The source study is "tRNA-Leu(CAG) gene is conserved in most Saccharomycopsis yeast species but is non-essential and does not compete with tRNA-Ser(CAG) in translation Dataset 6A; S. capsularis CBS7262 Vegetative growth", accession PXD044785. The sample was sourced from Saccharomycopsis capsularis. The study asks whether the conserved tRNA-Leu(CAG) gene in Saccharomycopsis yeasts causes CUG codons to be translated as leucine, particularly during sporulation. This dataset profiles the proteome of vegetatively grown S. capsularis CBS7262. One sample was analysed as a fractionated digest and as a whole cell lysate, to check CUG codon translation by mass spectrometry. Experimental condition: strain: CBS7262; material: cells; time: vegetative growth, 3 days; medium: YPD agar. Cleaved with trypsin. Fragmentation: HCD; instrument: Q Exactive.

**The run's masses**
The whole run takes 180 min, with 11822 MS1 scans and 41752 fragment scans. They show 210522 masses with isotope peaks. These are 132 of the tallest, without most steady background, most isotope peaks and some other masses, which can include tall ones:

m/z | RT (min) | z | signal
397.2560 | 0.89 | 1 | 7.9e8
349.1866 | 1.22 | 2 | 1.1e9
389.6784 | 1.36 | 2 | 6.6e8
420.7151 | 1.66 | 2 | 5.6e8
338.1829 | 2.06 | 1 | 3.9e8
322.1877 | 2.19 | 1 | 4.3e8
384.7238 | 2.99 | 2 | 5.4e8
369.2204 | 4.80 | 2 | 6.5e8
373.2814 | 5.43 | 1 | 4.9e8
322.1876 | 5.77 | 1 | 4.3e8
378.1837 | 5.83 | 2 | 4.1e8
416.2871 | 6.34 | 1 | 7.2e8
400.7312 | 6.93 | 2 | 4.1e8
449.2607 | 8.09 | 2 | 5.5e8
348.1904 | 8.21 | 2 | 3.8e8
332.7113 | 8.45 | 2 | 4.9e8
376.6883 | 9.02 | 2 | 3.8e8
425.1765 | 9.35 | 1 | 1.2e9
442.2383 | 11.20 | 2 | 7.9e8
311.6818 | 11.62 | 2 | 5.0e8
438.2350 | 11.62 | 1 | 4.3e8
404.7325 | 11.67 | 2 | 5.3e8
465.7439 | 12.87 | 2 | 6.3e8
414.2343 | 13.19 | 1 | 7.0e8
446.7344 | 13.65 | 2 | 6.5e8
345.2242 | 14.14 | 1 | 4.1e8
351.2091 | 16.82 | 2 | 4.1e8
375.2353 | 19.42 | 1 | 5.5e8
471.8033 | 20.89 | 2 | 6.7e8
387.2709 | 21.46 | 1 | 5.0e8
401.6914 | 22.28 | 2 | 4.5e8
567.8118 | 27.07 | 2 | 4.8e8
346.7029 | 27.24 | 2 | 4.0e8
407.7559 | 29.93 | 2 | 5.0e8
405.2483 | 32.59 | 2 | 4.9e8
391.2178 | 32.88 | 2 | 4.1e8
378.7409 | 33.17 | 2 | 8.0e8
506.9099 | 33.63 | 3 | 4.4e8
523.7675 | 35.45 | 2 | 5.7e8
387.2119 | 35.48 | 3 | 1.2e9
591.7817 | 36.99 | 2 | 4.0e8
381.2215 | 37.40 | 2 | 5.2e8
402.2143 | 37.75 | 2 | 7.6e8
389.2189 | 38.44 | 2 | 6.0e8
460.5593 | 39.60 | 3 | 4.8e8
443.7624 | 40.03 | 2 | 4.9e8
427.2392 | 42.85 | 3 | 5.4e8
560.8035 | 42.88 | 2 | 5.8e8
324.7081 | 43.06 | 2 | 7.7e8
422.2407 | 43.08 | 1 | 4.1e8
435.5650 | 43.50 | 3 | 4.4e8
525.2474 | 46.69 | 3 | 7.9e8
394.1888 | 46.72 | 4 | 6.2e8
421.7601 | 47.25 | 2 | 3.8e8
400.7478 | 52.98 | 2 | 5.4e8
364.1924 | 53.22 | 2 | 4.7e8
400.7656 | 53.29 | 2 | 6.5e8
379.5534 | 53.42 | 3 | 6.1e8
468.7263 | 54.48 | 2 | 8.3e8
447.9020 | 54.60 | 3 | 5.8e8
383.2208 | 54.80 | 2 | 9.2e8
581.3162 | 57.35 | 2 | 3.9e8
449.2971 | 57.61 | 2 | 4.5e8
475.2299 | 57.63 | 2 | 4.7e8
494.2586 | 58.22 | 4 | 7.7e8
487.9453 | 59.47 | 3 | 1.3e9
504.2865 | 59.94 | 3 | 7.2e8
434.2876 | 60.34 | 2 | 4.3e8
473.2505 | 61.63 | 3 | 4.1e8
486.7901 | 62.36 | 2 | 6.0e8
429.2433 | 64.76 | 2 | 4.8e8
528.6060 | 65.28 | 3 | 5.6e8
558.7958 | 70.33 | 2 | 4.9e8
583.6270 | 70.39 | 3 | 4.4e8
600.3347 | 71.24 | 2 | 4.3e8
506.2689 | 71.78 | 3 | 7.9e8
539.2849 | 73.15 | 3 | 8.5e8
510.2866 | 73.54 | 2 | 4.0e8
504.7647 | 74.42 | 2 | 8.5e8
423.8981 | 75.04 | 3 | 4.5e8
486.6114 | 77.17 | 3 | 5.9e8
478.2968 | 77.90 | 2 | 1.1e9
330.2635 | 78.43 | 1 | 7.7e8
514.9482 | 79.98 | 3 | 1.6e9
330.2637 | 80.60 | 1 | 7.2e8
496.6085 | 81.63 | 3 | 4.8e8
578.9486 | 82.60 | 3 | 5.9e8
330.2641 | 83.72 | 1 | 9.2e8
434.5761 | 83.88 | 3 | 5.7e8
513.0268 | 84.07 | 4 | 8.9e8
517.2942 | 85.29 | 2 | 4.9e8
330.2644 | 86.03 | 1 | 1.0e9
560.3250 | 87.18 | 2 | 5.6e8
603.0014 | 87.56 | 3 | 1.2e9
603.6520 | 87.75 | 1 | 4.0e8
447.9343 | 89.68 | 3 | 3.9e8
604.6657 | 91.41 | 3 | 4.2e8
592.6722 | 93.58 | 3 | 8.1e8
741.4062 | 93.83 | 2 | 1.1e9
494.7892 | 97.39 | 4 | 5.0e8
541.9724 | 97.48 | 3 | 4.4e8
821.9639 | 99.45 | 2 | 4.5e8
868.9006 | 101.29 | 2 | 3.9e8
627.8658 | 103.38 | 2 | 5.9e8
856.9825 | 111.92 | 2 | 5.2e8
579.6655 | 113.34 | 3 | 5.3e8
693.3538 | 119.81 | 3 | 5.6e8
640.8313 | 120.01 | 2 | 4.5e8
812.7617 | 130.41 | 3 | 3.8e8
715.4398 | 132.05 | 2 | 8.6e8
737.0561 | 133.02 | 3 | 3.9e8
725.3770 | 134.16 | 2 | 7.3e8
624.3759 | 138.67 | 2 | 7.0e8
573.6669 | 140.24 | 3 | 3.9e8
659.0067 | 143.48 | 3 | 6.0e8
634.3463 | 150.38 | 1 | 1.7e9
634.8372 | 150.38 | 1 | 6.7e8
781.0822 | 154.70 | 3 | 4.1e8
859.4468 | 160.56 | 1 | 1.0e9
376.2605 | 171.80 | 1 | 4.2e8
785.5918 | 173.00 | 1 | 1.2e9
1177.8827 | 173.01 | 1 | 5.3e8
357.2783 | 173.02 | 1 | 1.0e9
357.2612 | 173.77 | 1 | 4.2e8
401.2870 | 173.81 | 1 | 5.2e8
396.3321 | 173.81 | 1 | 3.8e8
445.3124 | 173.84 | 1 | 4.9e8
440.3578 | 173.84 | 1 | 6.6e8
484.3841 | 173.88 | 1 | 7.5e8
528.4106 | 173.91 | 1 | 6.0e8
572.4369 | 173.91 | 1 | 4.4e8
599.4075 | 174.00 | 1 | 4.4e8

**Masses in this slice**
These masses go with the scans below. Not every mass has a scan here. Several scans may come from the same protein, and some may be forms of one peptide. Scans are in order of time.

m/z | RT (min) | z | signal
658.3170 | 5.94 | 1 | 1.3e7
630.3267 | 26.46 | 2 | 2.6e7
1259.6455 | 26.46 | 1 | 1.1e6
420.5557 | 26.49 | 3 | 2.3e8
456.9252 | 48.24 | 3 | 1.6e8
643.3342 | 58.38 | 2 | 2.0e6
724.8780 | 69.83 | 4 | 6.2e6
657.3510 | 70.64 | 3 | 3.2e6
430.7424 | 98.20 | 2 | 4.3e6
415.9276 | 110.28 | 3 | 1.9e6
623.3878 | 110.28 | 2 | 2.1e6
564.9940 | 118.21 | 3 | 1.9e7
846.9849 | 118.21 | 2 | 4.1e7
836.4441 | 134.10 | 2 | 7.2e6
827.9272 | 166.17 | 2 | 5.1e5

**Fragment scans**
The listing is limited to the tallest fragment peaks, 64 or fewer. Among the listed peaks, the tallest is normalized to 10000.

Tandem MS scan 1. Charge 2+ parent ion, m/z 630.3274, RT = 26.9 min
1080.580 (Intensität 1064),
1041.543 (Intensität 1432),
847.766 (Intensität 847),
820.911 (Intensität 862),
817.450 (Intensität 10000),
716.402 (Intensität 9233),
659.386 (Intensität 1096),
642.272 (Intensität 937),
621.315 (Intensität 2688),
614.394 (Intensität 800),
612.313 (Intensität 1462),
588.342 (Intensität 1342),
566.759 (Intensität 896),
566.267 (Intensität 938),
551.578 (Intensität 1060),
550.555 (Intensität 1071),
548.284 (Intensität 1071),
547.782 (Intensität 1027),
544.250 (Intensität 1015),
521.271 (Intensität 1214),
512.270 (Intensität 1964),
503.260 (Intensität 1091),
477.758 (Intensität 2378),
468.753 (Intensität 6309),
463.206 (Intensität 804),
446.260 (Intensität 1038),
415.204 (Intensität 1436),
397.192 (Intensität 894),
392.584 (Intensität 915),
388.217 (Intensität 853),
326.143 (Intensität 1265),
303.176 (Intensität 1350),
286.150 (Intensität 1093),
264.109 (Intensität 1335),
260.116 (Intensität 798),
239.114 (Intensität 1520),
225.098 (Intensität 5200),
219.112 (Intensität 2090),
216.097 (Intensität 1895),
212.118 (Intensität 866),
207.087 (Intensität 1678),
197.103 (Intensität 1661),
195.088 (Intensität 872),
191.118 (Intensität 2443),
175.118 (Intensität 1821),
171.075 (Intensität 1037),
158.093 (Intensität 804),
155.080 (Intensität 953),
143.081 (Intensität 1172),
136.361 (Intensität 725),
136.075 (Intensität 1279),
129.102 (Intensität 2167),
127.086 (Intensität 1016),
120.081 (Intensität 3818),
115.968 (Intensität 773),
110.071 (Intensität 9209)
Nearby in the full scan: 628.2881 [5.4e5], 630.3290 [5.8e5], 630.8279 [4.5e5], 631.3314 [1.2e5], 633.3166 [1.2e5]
Peptide call: FASHTGATAIAGR
Match confidence: confident
Source protein: Small ribosomal subunit protein uS2 (RPS0, A0AAV5QVG1, Saccharomycopsis crataegensis)
Ions assigned: immonium H 110.071, immonium F 120.081, y1-NH3 158.093, y1 175.118, a2 191.118, int(SH-CO) 197.103, int(SH-H2O) 207.087, b2 219.112, int(SH) 225.098, int(HT) 239.114, y3-NH3 286.150, y3 303.176, int(SHT) 326.143, y10-H2O(2+) 468.753, y10(2+) 477.758, y11-H2O(2+) 512.270, y11(2+) 521.271, b5 544.250, y12-H2O(2+) 547.782, y12-NH3(2+) 548.284, y6 588.342, precursor-H2O(2+) 621.315, y7 659.386, y8 716.402, y9 817.450, y11 1041.543

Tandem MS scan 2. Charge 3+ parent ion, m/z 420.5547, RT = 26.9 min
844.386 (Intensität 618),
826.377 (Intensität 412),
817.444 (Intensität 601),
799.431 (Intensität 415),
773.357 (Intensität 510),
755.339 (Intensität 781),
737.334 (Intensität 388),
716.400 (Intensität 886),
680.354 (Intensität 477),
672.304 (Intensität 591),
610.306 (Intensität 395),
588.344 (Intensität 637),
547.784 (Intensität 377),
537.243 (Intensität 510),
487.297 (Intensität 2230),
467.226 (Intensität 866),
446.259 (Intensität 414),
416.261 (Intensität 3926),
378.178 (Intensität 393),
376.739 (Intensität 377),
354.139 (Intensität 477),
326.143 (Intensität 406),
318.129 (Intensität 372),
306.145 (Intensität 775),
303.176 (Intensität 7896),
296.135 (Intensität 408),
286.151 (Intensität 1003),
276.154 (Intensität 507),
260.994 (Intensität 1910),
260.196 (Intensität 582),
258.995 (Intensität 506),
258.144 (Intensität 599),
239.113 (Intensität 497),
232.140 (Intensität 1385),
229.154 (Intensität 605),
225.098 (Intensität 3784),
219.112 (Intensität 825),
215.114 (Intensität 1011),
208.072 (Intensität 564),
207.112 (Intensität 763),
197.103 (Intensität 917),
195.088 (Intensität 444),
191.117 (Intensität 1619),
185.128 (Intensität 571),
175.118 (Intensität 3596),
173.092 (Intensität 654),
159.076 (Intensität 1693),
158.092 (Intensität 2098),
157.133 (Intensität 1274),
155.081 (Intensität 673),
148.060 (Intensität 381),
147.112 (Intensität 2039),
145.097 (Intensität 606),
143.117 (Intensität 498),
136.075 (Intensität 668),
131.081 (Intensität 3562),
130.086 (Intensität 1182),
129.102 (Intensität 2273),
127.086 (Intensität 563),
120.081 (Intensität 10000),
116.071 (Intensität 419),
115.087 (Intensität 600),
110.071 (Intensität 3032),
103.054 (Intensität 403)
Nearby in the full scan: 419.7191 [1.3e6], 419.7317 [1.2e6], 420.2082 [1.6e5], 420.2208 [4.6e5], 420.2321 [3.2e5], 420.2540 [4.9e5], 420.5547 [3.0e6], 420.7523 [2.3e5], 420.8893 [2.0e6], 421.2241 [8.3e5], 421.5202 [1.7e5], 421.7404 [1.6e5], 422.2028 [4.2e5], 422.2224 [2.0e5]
Same neutral mass as scan 1, in a different charge state and at about the same time. Recurring here: scan 1's b2, y1, y3, y6, y8 and y9.
Peptide call: FASHTGATAIAGR
Match confidence: confident
Source protein: Small ribosomal subunit protein uS2 (RPS0, A0AAV5QVG1, Saccharomycopsis crataegensis)
Ions assigned: immonium H 110.071, immonium F 120.081, int(AS-CO) 131.081, int(AT-CO) 145.097, int(AT-H2O) 155.081, int(AI-CO) 157.133, y1-NH3 158.092, int(AS) 159.076, int(AT) 173.092, y1 175.118, int(AI) 185.128, a2 191.117, int(SH-CO) 197.103, y2-NH3 215.114, b2 219.112, int(SH) 225.098, y2 232.140, int(HT) 239.113, y3-NH3 286.151, int(ASH) 296.135, y3 303.176, b3 306.145, int(SHT) 326.143, b8-H2O(2+) 378.178, y4 416.261, y5 487.297, y12-H2O(2+) 547.784, y6 588.344, b7 672.304, y8 716.400, b8-H2O 755.339, b8 773.357, y9 817.444, b9-H2O 826.377, b9 844.386

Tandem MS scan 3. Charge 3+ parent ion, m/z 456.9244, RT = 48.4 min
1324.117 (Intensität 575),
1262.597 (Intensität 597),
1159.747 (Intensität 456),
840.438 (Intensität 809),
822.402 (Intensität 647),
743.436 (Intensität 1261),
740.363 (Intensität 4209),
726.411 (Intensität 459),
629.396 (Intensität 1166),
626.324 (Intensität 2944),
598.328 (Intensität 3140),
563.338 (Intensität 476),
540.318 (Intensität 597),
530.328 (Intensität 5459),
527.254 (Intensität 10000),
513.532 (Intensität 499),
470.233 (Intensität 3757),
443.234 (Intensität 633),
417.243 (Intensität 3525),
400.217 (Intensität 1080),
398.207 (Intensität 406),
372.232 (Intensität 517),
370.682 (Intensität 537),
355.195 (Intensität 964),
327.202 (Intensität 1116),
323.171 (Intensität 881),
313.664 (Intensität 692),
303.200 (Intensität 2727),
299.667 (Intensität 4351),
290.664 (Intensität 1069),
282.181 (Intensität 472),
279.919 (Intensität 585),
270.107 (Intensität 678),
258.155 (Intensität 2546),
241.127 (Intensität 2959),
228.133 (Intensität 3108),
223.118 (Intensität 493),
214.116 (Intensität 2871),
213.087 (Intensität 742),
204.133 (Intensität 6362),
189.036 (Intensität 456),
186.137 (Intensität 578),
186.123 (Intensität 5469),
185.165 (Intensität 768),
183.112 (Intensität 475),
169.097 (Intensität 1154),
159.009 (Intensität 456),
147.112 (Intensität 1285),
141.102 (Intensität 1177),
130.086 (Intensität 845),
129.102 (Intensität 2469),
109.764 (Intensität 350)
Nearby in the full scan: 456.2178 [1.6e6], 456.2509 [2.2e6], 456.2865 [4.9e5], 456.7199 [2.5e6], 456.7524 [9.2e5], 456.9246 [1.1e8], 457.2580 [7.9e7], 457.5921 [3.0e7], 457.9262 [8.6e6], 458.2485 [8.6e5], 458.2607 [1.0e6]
Peptide call: TRPDGVNVINVGK
Match confidence: confident
Source protein: Small ribosomal subunit protein uS2 (RPS0, A0AAV5QVG1, Saccharomycopsis crataegensis)
Ions assigned: y1-H2O 129.102, y1-NH3 130.086, y1 147.112, y2-H2O 186.123, y2 204.133, int(PD) 213.087, int(VN) 214.116, int(IN) 228.133, b2-NH3 241.127, b2 258.155, int(PDG) 270.107, y3 303.200, b6(2+) 313.664, int(NVI) 327.202, b7(2+) 370.682, y4-NH3 400.217, y4 417.243, b4 470.233, b5 527.254, y5 530.328, a6 598.328, b6 626.324, y6 629.396, y7-NH3 726.411, b7 740.363, y7 743.436, b8-NH3 822.402

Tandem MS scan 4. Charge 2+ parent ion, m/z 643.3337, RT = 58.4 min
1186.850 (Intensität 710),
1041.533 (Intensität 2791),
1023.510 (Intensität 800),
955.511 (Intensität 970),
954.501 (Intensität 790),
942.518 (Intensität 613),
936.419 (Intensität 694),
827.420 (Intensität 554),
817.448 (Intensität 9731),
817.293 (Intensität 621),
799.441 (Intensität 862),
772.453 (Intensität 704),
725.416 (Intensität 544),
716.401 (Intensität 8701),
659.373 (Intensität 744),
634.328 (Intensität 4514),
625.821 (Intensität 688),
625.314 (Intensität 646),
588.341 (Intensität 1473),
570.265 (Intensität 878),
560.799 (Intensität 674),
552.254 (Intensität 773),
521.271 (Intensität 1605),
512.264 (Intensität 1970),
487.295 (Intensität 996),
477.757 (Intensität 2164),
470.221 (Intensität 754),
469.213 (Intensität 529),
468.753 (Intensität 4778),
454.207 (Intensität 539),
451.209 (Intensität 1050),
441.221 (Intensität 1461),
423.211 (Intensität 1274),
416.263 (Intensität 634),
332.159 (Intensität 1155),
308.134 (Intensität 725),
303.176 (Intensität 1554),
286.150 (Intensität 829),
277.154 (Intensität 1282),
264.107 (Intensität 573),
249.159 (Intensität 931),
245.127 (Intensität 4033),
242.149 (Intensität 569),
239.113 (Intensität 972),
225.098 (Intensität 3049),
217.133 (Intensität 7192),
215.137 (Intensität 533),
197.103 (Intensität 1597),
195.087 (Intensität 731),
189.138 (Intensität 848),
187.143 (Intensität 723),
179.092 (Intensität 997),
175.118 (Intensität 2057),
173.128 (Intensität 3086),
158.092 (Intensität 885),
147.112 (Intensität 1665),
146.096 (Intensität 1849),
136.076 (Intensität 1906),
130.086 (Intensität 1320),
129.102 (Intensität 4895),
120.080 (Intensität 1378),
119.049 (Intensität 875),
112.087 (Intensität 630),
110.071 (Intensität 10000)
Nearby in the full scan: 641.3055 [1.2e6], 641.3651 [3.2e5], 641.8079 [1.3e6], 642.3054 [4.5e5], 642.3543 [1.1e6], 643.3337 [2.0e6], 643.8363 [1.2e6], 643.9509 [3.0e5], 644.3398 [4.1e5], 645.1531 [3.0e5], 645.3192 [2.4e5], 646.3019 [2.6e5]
Relative to scan 2, the neutral mass is about 26.01 Da heavier. Recurring here: scan 2's y1, y3, y4, y5, y6, y8 and y9. Moved by the same mass: that scan's b2 to 245.127, b3 to 332.159.
Peptide call: (+26.02)-FASHTGATAIAGR
Match confidence: fairly confident
Source protein: Small ribosomal subunit protein uS2 (RPS0, A0AAV5QVG1, Saccharomycopsis crataegensis)
Ions assigned: immonium H 110.071, immonium R-NH3 112.087, immonium F 120.080, a1 146.096, y1-NH3 158.092, y1 175.118, int(SH-CO) 197.103, a2 217.133, int(SH) 225.098, int(HT) 239.113, int(IAG) 242.149, b2 245.127, y3-NH3 286.150, y3 303.176, b3 332.159, y4 416.263, a4 441.221, b4-H2O 451.209, y10-H2O(2+) 468.753, b4 469.213, y10(2+) 477.757, y5 487.295, y11-H2O(2+) 512.264, y11(2+) 521.271, b5-H2O 552.254, b5 570.265, y6 588.341, precursor-H2O(2+) 634.328, y7 659.373, y8 716.401, y9-H2O 799.441, y9 817.448, y10 954.501, y11 1041.533

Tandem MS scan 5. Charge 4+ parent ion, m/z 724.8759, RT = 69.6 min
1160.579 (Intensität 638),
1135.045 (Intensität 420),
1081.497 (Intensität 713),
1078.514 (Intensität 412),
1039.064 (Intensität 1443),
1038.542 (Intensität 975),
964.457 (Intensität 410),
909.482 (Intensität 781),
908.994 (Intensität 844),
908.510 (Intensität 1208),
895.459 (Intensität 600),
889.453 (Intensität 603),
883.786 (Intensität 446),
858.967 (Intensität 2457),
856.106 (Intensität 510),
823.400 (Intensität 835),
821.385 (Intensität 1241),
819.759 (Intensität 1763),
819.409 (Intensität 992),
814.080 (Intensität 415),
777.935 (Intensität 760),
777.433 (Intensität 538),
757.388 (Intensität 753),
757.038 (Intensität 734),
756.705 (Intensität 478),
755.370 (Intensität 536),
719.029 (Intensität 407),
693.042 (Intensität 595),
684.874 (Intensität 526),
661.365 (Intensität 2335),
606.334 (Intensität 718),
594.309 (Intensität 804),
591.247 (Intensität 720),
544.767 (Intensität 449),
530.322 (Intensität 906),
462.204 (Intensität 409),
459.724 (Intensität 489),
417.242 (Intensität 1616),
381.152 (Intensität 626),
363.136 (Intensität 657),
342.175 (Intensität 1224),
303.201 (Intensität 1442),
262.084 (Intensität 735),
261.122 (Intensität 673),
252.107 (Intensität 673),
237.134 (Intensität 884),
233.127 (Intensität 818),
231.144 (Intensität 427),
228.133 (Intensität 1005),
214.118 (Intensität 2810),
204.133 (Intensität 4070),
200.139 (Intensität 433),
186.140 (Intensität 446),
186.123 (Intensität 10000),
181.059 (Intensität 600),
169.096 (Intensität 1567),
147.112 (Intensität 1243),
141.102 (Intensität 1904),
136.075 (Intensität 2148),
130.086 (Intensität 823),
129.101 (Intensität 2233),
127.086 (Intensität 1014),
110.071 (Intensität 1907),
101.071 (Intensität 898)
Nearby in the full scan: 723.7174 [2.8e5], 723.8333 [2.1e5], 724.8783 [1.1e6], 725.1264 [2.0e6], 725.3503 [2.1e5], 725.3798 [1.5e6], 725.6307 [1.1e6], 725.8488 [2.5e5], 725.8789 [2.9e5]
Peptide call: NVQVRNEPYVYKTRPDGVNVINVGK, carrying a potassium ion in place of a proton (+37.956 Da) at an undetermined site
Match confidence: tentative
Source protein: Small ribosomal subunit protein uS2 (RPS0, A0AAV5QVG1, Saccharomycopsis crataegensis), if the peptide is right
Ions assigned: immonium Q 101.071, y1-H2O 129.101, y1-NH3 130.086, immonium Y 136.075, y1 147.112, a2 186.123, y2 204.133, b2 214.118, y3 303.201, b3 342.175, y4 417.242, y5 530.322, y13(2+) 684.874, b19(3+) 756.705, b19(3+) isotope 757.038, y21(3+) 819.409

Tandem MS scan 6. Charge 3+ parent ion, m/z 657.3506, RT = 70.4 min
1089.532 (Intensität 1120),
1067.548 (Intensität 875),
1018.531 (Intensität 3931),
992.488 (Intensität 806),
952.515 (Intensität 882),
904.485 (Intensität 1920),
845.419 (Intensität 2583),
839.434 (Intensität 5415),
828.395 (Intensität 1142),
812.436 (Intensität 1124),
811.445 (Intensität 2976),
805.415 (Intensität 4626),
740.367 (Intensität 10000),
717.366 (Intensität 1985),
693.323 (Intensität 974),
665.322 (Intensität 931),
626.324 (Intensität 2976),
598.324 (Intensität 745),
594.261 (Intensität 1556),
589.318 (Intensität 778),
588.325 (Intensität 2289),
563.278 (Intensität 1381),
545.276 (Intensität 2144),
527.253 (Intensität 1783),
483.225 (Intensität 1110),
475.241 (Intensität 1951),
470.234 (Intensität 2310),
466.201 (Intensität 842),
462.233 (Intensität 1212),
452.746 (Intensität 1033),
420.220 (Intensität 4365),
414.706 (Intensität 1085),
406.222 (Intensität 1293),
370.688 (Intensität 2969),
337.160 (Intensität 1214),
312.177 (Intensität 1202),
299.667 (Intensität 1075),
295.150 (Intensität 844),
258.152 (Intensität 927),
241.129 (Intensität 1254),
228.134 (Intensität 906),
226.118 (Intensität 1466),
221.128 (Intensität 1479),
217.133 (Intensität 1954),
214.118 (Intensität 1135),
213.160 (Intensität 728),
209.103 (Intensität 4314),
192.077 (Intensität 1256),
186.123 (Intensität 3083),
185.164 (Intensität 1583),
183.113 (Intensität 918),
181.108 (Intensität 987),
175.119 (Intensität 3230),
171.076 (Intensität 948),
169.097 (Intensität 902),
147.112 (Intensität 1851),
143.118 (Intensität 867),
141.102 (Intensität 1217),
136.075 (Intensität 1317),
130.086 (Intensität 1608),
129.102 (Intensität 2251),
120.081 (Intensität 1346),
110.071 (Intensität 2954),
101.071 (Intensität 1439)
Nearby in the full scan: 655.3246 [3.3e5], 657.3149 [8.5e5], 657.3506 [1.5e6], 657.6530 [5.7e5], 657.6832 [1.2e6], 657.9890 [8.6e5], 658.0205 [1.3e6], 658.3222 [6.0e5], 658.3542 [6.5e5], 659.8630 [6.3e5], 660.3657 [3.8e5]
Against scan 3, this peptide measures about 601.28 Da heavier. Recurring here: that scan's b2, b4, b5, b6, b7, b7(2+) and y1. Moved by the same mass: that scan's y2 to 805.415 (y6 here), y3 to 904.485 (y7 here), y4 to 1018.531 (y8 here).
Peptide call: TRPDGVNVINVGK(+57.02)TWEK
Match confidence: leaning
Source protein: Small ribosomal subunit protein uS2 (RPS0, A0AAV5QVG1, Saccharomycopsis crataegensis), if the peptide is right
Ions assigned: y1-H2O 129.102, y1-NH3 130.086, y1 147.112, int(VI-CO) 185.164, int(VN-CO) 186.123, int(VI) 213.160, int(VN) 214.118, int(IN) 228.134, b2-NH3 241.129, b2 258.152, b7(2+) 370.688, b8(2+) 420.220, y7(2+) 452.746, y3 462.233, b4 470.234, b5 527.253, y4-H2O 545.276, y4 563.278, b6 626.324, b7 740.367, y6 805.415, b8 839.434, y7 904.485, b9 952.515, y8 1018.531

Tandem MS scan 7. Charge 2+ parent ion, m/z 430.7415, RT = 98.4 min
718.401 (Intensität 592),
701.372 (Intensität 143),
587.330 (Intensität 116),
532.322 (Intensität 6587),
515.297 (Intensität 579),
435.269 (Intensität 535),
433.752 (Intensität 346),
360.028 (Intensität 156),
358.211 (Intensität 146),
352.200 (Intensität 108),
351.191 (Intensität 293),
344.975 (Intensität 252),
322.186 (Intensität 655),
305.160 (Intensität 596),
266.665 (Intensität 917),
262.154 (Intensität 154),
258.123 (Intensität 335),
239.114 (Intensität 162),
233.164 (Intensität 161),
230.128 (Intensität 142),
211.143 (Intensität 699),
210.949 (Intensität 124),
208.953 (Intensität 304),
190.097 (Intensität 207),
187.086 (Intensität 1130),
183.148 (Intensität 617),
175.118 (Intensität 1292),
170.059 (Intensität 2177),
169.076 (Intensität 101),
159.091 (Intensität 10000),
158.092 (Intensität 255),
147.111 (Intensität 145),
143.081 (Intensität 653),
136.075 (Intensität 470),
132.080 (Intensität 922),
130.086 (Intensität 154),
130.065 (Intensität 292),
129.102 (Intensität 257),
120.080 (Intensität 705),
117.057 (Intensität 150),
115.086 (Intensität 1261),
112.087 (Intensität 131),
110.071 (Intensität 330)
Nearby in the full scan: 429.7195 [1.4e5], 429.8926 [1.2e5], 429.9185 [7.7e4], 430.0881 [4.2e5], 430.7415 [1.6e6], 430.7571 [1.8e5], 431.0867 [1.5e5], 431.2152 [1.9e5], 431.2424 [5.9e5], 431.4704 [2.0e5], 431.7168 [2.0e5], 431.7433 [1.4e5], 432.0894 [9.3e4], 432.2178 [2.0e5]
Peptide call: AAWPIFR
Match confidence: confident
Source protein: Bifunctional hydroxyacyl-CoA dehydrogenase/enoyl-CoA hydratase (DASC09_022300, A0AAV5QK79, Saccharomycopsis crataegensis)
Ions assigned: immonium R-NH3 112.087, a2 115.086, immonium F 120.080, b2 143.081, y1-NH3 158.092, immonium W 159.091, y1 175.118, int(PI-CO) 183.148, int(PI) 211.143, int(AW-CO) 230.128, int(AW) 258.123, y4(2+) 266.665, y2-NH3 305.160, y2 322.186, y5-NH3(2+) 351.191, int(PIF) 358.211, y3 435.269, y4-NH3 515.297, y4 532.322, y5-NH3 701.372, y5 718.401

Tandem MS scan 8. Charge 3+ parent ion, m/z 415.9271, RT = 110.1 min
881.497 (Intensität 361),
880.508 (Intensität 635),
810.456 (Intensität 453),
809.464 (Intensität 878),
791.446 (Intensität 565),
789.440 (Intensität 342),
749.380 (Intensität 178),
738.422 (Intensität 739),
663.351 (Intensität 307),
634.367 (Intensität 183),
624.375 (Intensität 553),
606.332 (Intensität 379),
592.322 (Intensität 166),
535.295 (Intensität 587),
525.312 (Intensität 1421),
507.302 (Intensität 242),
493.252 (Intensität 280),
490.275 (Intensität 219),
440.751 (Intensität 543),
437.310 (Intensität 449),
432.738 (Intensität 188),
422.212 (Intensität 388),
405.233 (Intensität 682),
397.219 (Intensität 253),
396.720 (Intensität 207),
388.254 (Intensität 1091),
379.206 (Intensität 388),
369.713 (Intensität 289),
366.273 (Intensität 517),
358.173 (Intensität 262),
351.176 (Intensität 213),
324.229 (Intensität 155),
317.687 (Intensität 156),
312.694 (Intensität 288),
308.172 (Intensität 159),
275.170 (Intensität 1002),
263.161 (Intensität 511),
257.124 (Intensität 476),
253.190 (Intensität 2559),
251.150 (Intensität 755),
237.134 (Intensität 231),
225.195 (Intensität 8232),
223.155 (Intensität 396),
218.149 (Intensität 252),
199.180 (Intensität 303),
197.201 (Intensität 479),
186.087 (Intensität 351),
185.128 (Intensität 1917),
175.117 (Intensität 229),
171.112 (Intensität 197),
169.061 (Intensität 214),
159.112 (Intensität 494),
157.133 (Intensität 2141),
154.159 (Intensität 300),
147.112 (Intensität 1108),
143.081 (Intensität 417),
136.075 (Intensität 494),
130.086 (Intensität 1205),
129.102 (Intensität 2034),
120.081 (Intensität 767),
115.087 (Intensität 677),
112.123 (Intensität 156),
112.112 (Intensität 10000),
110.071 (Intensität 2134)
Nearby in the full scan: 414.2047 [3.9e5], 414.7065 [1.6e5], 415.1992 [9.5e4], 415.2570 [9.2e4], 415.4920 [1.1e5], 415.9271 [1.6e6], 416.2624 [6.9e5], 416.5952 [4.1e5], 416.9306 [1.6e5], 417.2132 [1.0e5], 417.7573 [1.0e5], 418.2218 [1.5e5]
Peptide call: (+26.02)-LLLAANVHLGAK
Match confidence: fairly confident
Source protein: Small ribosomal subunit protein uS2 (RPS0, A0AAV5QVG1, Saccharomycopsis crataegensis)
Ions assigned: immonium H 110.071, a1 112.112, int(AA-CO) 115.087, y1-H2O 129.102, y1-NH3 130.086, int(AA) 143.081, y1 147.112, int(LA-CO) 157.133, int(LG) 171.112, int(LA) 185.128, int(AN) 186.087, y2 218.149, int(HL-CO) 223.155, a2 225.195, int(VH) 237.134, int(HL) 251.150, b2 253.190, int(AAN) 257.124, y5(2+) 263.161, y3 275.170, int(HLG) 308.172, y6(2+) 312.694, int(NVH) 351.176, b3 366.273, y7(2+) 369.713, int(HLGA) 379.206, y4 388.254, y8-NH3(2+) 396.720, y8(2+) 405.233, int(ANVH) 422.212, b4 437.310, y9(2+) 440.751, y5 525.312, y6 624.375, y7 738.422, y8 809.464

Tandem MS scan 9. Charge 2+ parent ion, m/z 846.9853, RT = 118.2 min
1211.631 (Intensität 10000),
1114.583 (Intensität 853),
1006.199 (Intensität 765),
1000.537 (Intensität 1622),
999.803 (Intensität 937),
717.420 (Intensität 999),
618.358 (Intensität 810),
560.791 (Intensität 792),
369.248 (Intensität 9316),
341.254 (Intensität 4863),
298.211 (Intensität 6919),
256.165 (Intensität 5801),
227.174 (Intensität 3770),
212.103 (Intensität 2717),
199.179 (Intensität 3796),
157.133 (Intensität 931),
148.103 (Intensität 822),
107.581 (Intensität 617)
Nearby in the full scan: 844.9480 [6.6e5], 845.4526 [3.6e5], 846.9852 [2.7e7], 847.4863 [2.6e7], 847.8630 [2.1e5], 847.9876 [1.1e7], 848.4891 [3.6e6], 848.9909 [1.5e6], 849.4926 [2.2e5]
Peptide call: IIAAIPNPADVVAVSSR
Match confidence: confident
Source protein: Small ribosomal subunit protein uS2 (RPS0, A0AAV5QVG1, Saccharomycopsis crataegensis)
Ions assigned: a2 199.179, int(PN) 212.103, b2 227.174, int(IAA) 256.165, b3 298.211, a4 341.254, b4 369.248, y6 618.358, y7 717.420, y10 1000.537, y11 1114.583, y12 1211.631

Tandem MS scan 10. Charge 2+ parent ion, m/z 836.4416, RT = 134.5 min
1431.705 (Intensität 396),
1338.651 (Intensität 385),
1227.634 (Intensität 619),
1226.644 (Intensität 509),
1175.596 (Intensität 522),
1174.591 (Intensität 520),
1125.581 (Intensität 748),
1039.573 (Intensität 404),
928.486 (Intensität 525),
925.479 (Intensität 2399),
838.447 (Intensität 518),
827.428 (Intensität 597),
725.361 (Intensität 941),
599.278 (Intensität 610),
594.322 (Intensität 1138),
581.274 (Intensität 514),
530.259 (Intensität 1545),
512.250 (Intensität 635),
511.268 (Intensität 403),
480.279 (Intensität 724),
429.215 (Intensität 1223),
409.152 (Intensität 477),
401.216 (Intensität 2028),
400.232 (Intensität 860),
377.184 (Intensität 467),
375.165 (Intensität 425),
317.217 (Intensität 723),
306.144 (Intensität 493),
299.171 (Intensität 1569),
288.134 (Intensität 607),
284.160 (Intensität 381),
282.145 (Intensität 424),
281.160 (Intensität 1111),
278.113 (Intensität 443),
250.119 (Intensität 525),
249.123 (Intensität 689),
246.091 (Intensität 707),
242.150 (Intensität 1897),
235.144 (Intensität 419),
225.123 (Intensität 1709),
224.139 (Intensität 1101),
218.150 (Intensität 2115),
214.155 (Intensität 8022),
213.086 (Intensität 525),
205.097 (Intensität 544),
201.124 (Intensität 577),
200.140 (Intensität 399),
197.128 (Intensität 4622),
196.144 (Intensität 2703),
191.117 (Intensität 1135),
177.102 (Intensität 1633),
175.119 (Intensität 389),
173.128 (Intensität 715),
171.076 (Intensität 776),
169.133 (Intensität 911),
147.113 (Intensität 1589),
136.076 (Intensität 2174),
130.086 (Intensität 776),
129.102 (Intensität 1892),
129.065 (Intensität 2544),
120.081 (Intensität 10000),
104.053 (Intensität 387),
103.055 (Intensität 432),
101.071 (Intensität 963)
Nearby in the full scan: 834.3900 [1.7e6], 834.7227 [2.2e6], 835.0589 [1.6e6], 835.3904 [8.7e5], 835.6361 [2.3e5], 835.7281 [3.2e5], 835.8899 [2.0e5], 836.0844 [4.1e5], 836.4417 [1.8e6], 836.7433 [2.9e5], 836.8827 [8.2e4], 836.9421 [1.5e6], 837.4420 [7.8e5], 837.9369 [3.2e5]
Peptide call: QLGFTSISLMNYVAK
Match confidence: confident
Source protein: Uncharacterized protein (DASC09_042660, A0AAV5QQE0, Saccharomycopsis crataegensis)
Ions assigned: a1 101.071, immonium M 104.053, immonium F 120.081, y1-H2O 129.102, y1-NH3 130.086, immonium Y 136.076, y1 147.113, int(GF-CO) 177.102, y2-H2O 200.140, y2-NH3 201.124, int(GF) 205.097, a2 214.155, y2 218.150, b2-H2O 224.139, b2-NH3 225.123, b2 242.150, int(MN) 246.091, int(FT) 249.123, int(NY-CO) 250.119, int(NY) 278.113, b3-H2O 281.160, b3-NH3 282.145, int(GFT-H2O) 288.134, b3 299.171, int(GFT) 306.144, y3 317.217, int(MNY) 409.152, b4-NH3 429.215, y4 480.279, y9-NH3(2+) 511.268, b5-NH3 530.259, y5 594.322, y6 725.361, precursor-H2O(2+) 827.428, y7 838.447, y8 925.479, b11-H2O 1174.591, b11-H2O isotope 1175.596, y11 1226.644

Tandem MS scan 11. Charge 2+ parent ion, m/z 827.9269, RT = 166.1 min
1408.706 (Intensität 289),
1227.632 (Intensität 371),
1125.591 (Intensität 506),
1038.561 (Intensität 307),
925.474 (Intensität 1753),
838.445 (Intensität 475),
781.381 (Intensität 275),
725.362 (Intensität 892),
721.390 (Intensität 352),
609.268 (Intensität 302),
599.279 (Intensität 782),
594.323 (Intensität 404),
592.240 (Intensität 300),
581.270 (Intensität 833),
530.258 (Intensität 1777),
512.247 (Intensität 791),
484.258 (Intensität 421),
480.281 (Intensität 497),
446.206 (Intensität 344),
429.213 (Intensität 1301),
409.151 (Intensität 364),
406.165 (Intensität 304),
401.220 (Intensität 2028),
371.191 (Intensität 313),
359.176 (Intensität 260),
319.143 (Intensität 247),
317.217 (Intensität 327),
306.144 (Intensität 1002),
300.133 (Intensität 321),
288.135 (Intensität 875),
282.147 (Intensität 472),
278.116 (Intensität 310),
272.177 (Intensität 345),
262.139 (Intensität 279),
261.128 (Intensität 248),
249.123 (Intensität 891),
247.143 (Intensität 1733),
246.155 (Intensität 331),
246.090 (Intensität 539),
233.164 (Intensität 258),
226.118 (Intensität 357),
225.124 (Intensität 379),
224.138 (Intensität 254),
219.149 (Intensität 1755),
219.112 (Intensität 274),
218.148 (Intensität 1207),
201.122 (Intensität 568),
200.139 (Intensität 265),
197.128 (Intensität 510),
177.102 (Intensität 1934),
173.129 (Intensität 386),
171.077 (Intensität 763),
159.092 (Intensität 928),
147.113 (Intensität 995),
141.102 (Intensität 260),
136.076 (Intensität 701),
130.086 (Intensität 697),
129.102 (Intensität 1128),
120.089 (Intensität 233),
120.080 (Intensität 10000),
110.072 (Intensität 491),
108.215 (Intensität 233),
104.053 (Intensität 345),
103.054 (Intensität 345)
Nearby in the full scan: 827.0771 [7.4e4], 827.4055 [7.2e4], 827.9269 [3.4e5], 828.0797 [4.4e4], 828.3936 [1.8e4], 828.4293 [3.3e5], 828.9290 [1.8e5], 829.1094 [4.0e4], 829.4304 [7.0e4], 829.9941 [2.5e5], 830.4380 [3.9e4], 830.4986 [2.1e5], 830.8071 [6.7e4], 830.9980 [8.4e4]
Relative to scan 10, this peptide measures about 17.03 Da lighter. Shared peaks include that scan's y1, y2, y3, y4, y5, y6, y7 and y8. Shifted by that mass: scan 10's b2 to 225.124, b3 to 282.147.
Peptide call: (-17.03)-QLGFTSISLMNYVAK
Match confidence: confident
Source protein: Uncharacterized protein (DASC09_042660, A0AAV5QQE0, Saccharomycopsis crataegensis)
Ions assigned: immonium M 104.053, immonium F 120.080, y1-H2O 129.102, y1-NH3 130.086, immonium Y 136.076, y1 147.113, a2 197.128, y2-H2O 200.139, y2-NH3 201.122, y2 218.148, b2 225.124, int(MN) 246.090, int(FT) 249.123, b3 282.147, int(GFT-H2O) 288.135, int(GFT) 306.144, y3 317.217, int(LMN) 359.176, a4 401.220, int(MNY) 409.151, b4 429.213, int(SLMN) 446.206, y4 480.281, b5-H2O 512.247, b5 530.258, y5 594.323, b6-H2O 599.279, y6 725.362, y7 838.445, y8 925.474, y9 1038.561, y10 1125.591

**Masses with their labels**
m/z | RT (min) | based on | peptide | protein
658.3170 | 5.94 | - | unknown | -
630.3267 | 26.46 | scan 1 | FASHTGATAIAGR | RPS0
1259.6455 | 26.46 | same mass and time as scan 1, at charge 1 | FASHTGATAIAGR | RPS0
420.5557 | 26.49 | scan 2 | FASHTGATAIAGR | RPS0
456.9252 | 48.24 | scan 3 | TRPDGVNVINVGK | RPS0
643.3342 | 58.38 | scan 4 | (+26.02)-FASHTGATAIAGR | RPS0
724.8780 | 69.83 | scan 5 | NVQVRNEPYVYKTRPDGVNVINVGK plus a potassium ion in place of a proton (+37.956 Da), site not determined (only a guess) | RPS0, if the peptide is right
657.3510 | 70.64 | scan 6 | TRPDGVNVINVGK(+57.02)TWEK (uncertain) | RPS0, if the peptide is right
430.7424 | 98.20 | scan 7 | AAWPIFR | Bifunctional hydroxyacyl-CoA dehydrogenase/enoyl-CoA hydratase (A0AAV5QK79)
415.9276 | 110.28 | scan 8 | (+26.02)-LLLAANVHLGAK | RPS0
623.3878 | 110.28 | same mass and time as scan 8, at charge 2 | (+26.02)-LLLAANVHLGAK | RPS0
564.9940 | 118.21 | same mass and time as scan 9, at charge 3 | IIAAIPNPADVVAVSSR | RPS0
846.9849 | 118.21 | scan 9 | IIAAIPNPADVVAVSSR | RPS0
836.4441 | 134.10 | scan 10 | QLGFTSISLMNYVAK | Uncharacterized protein (A0AAV5QQE0)
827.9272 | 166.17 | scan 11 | (-17.03)-QLGFTSISLMNYVAK | Uncharacterized protein (A0AAV5QQE0)

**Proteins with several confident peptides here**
- Scans 1, 2, 3, 4, 8 and 9: 4 peptides of Small ribosomal subunit protein uS2 (RPS0, A0AAV5QVG1, Saccharomycopsis crataegensis). These scans cover residues 16-27, 40-52, 63-79 and 89-101 of its 267 residues. Scans 5 and 6 may belong here too.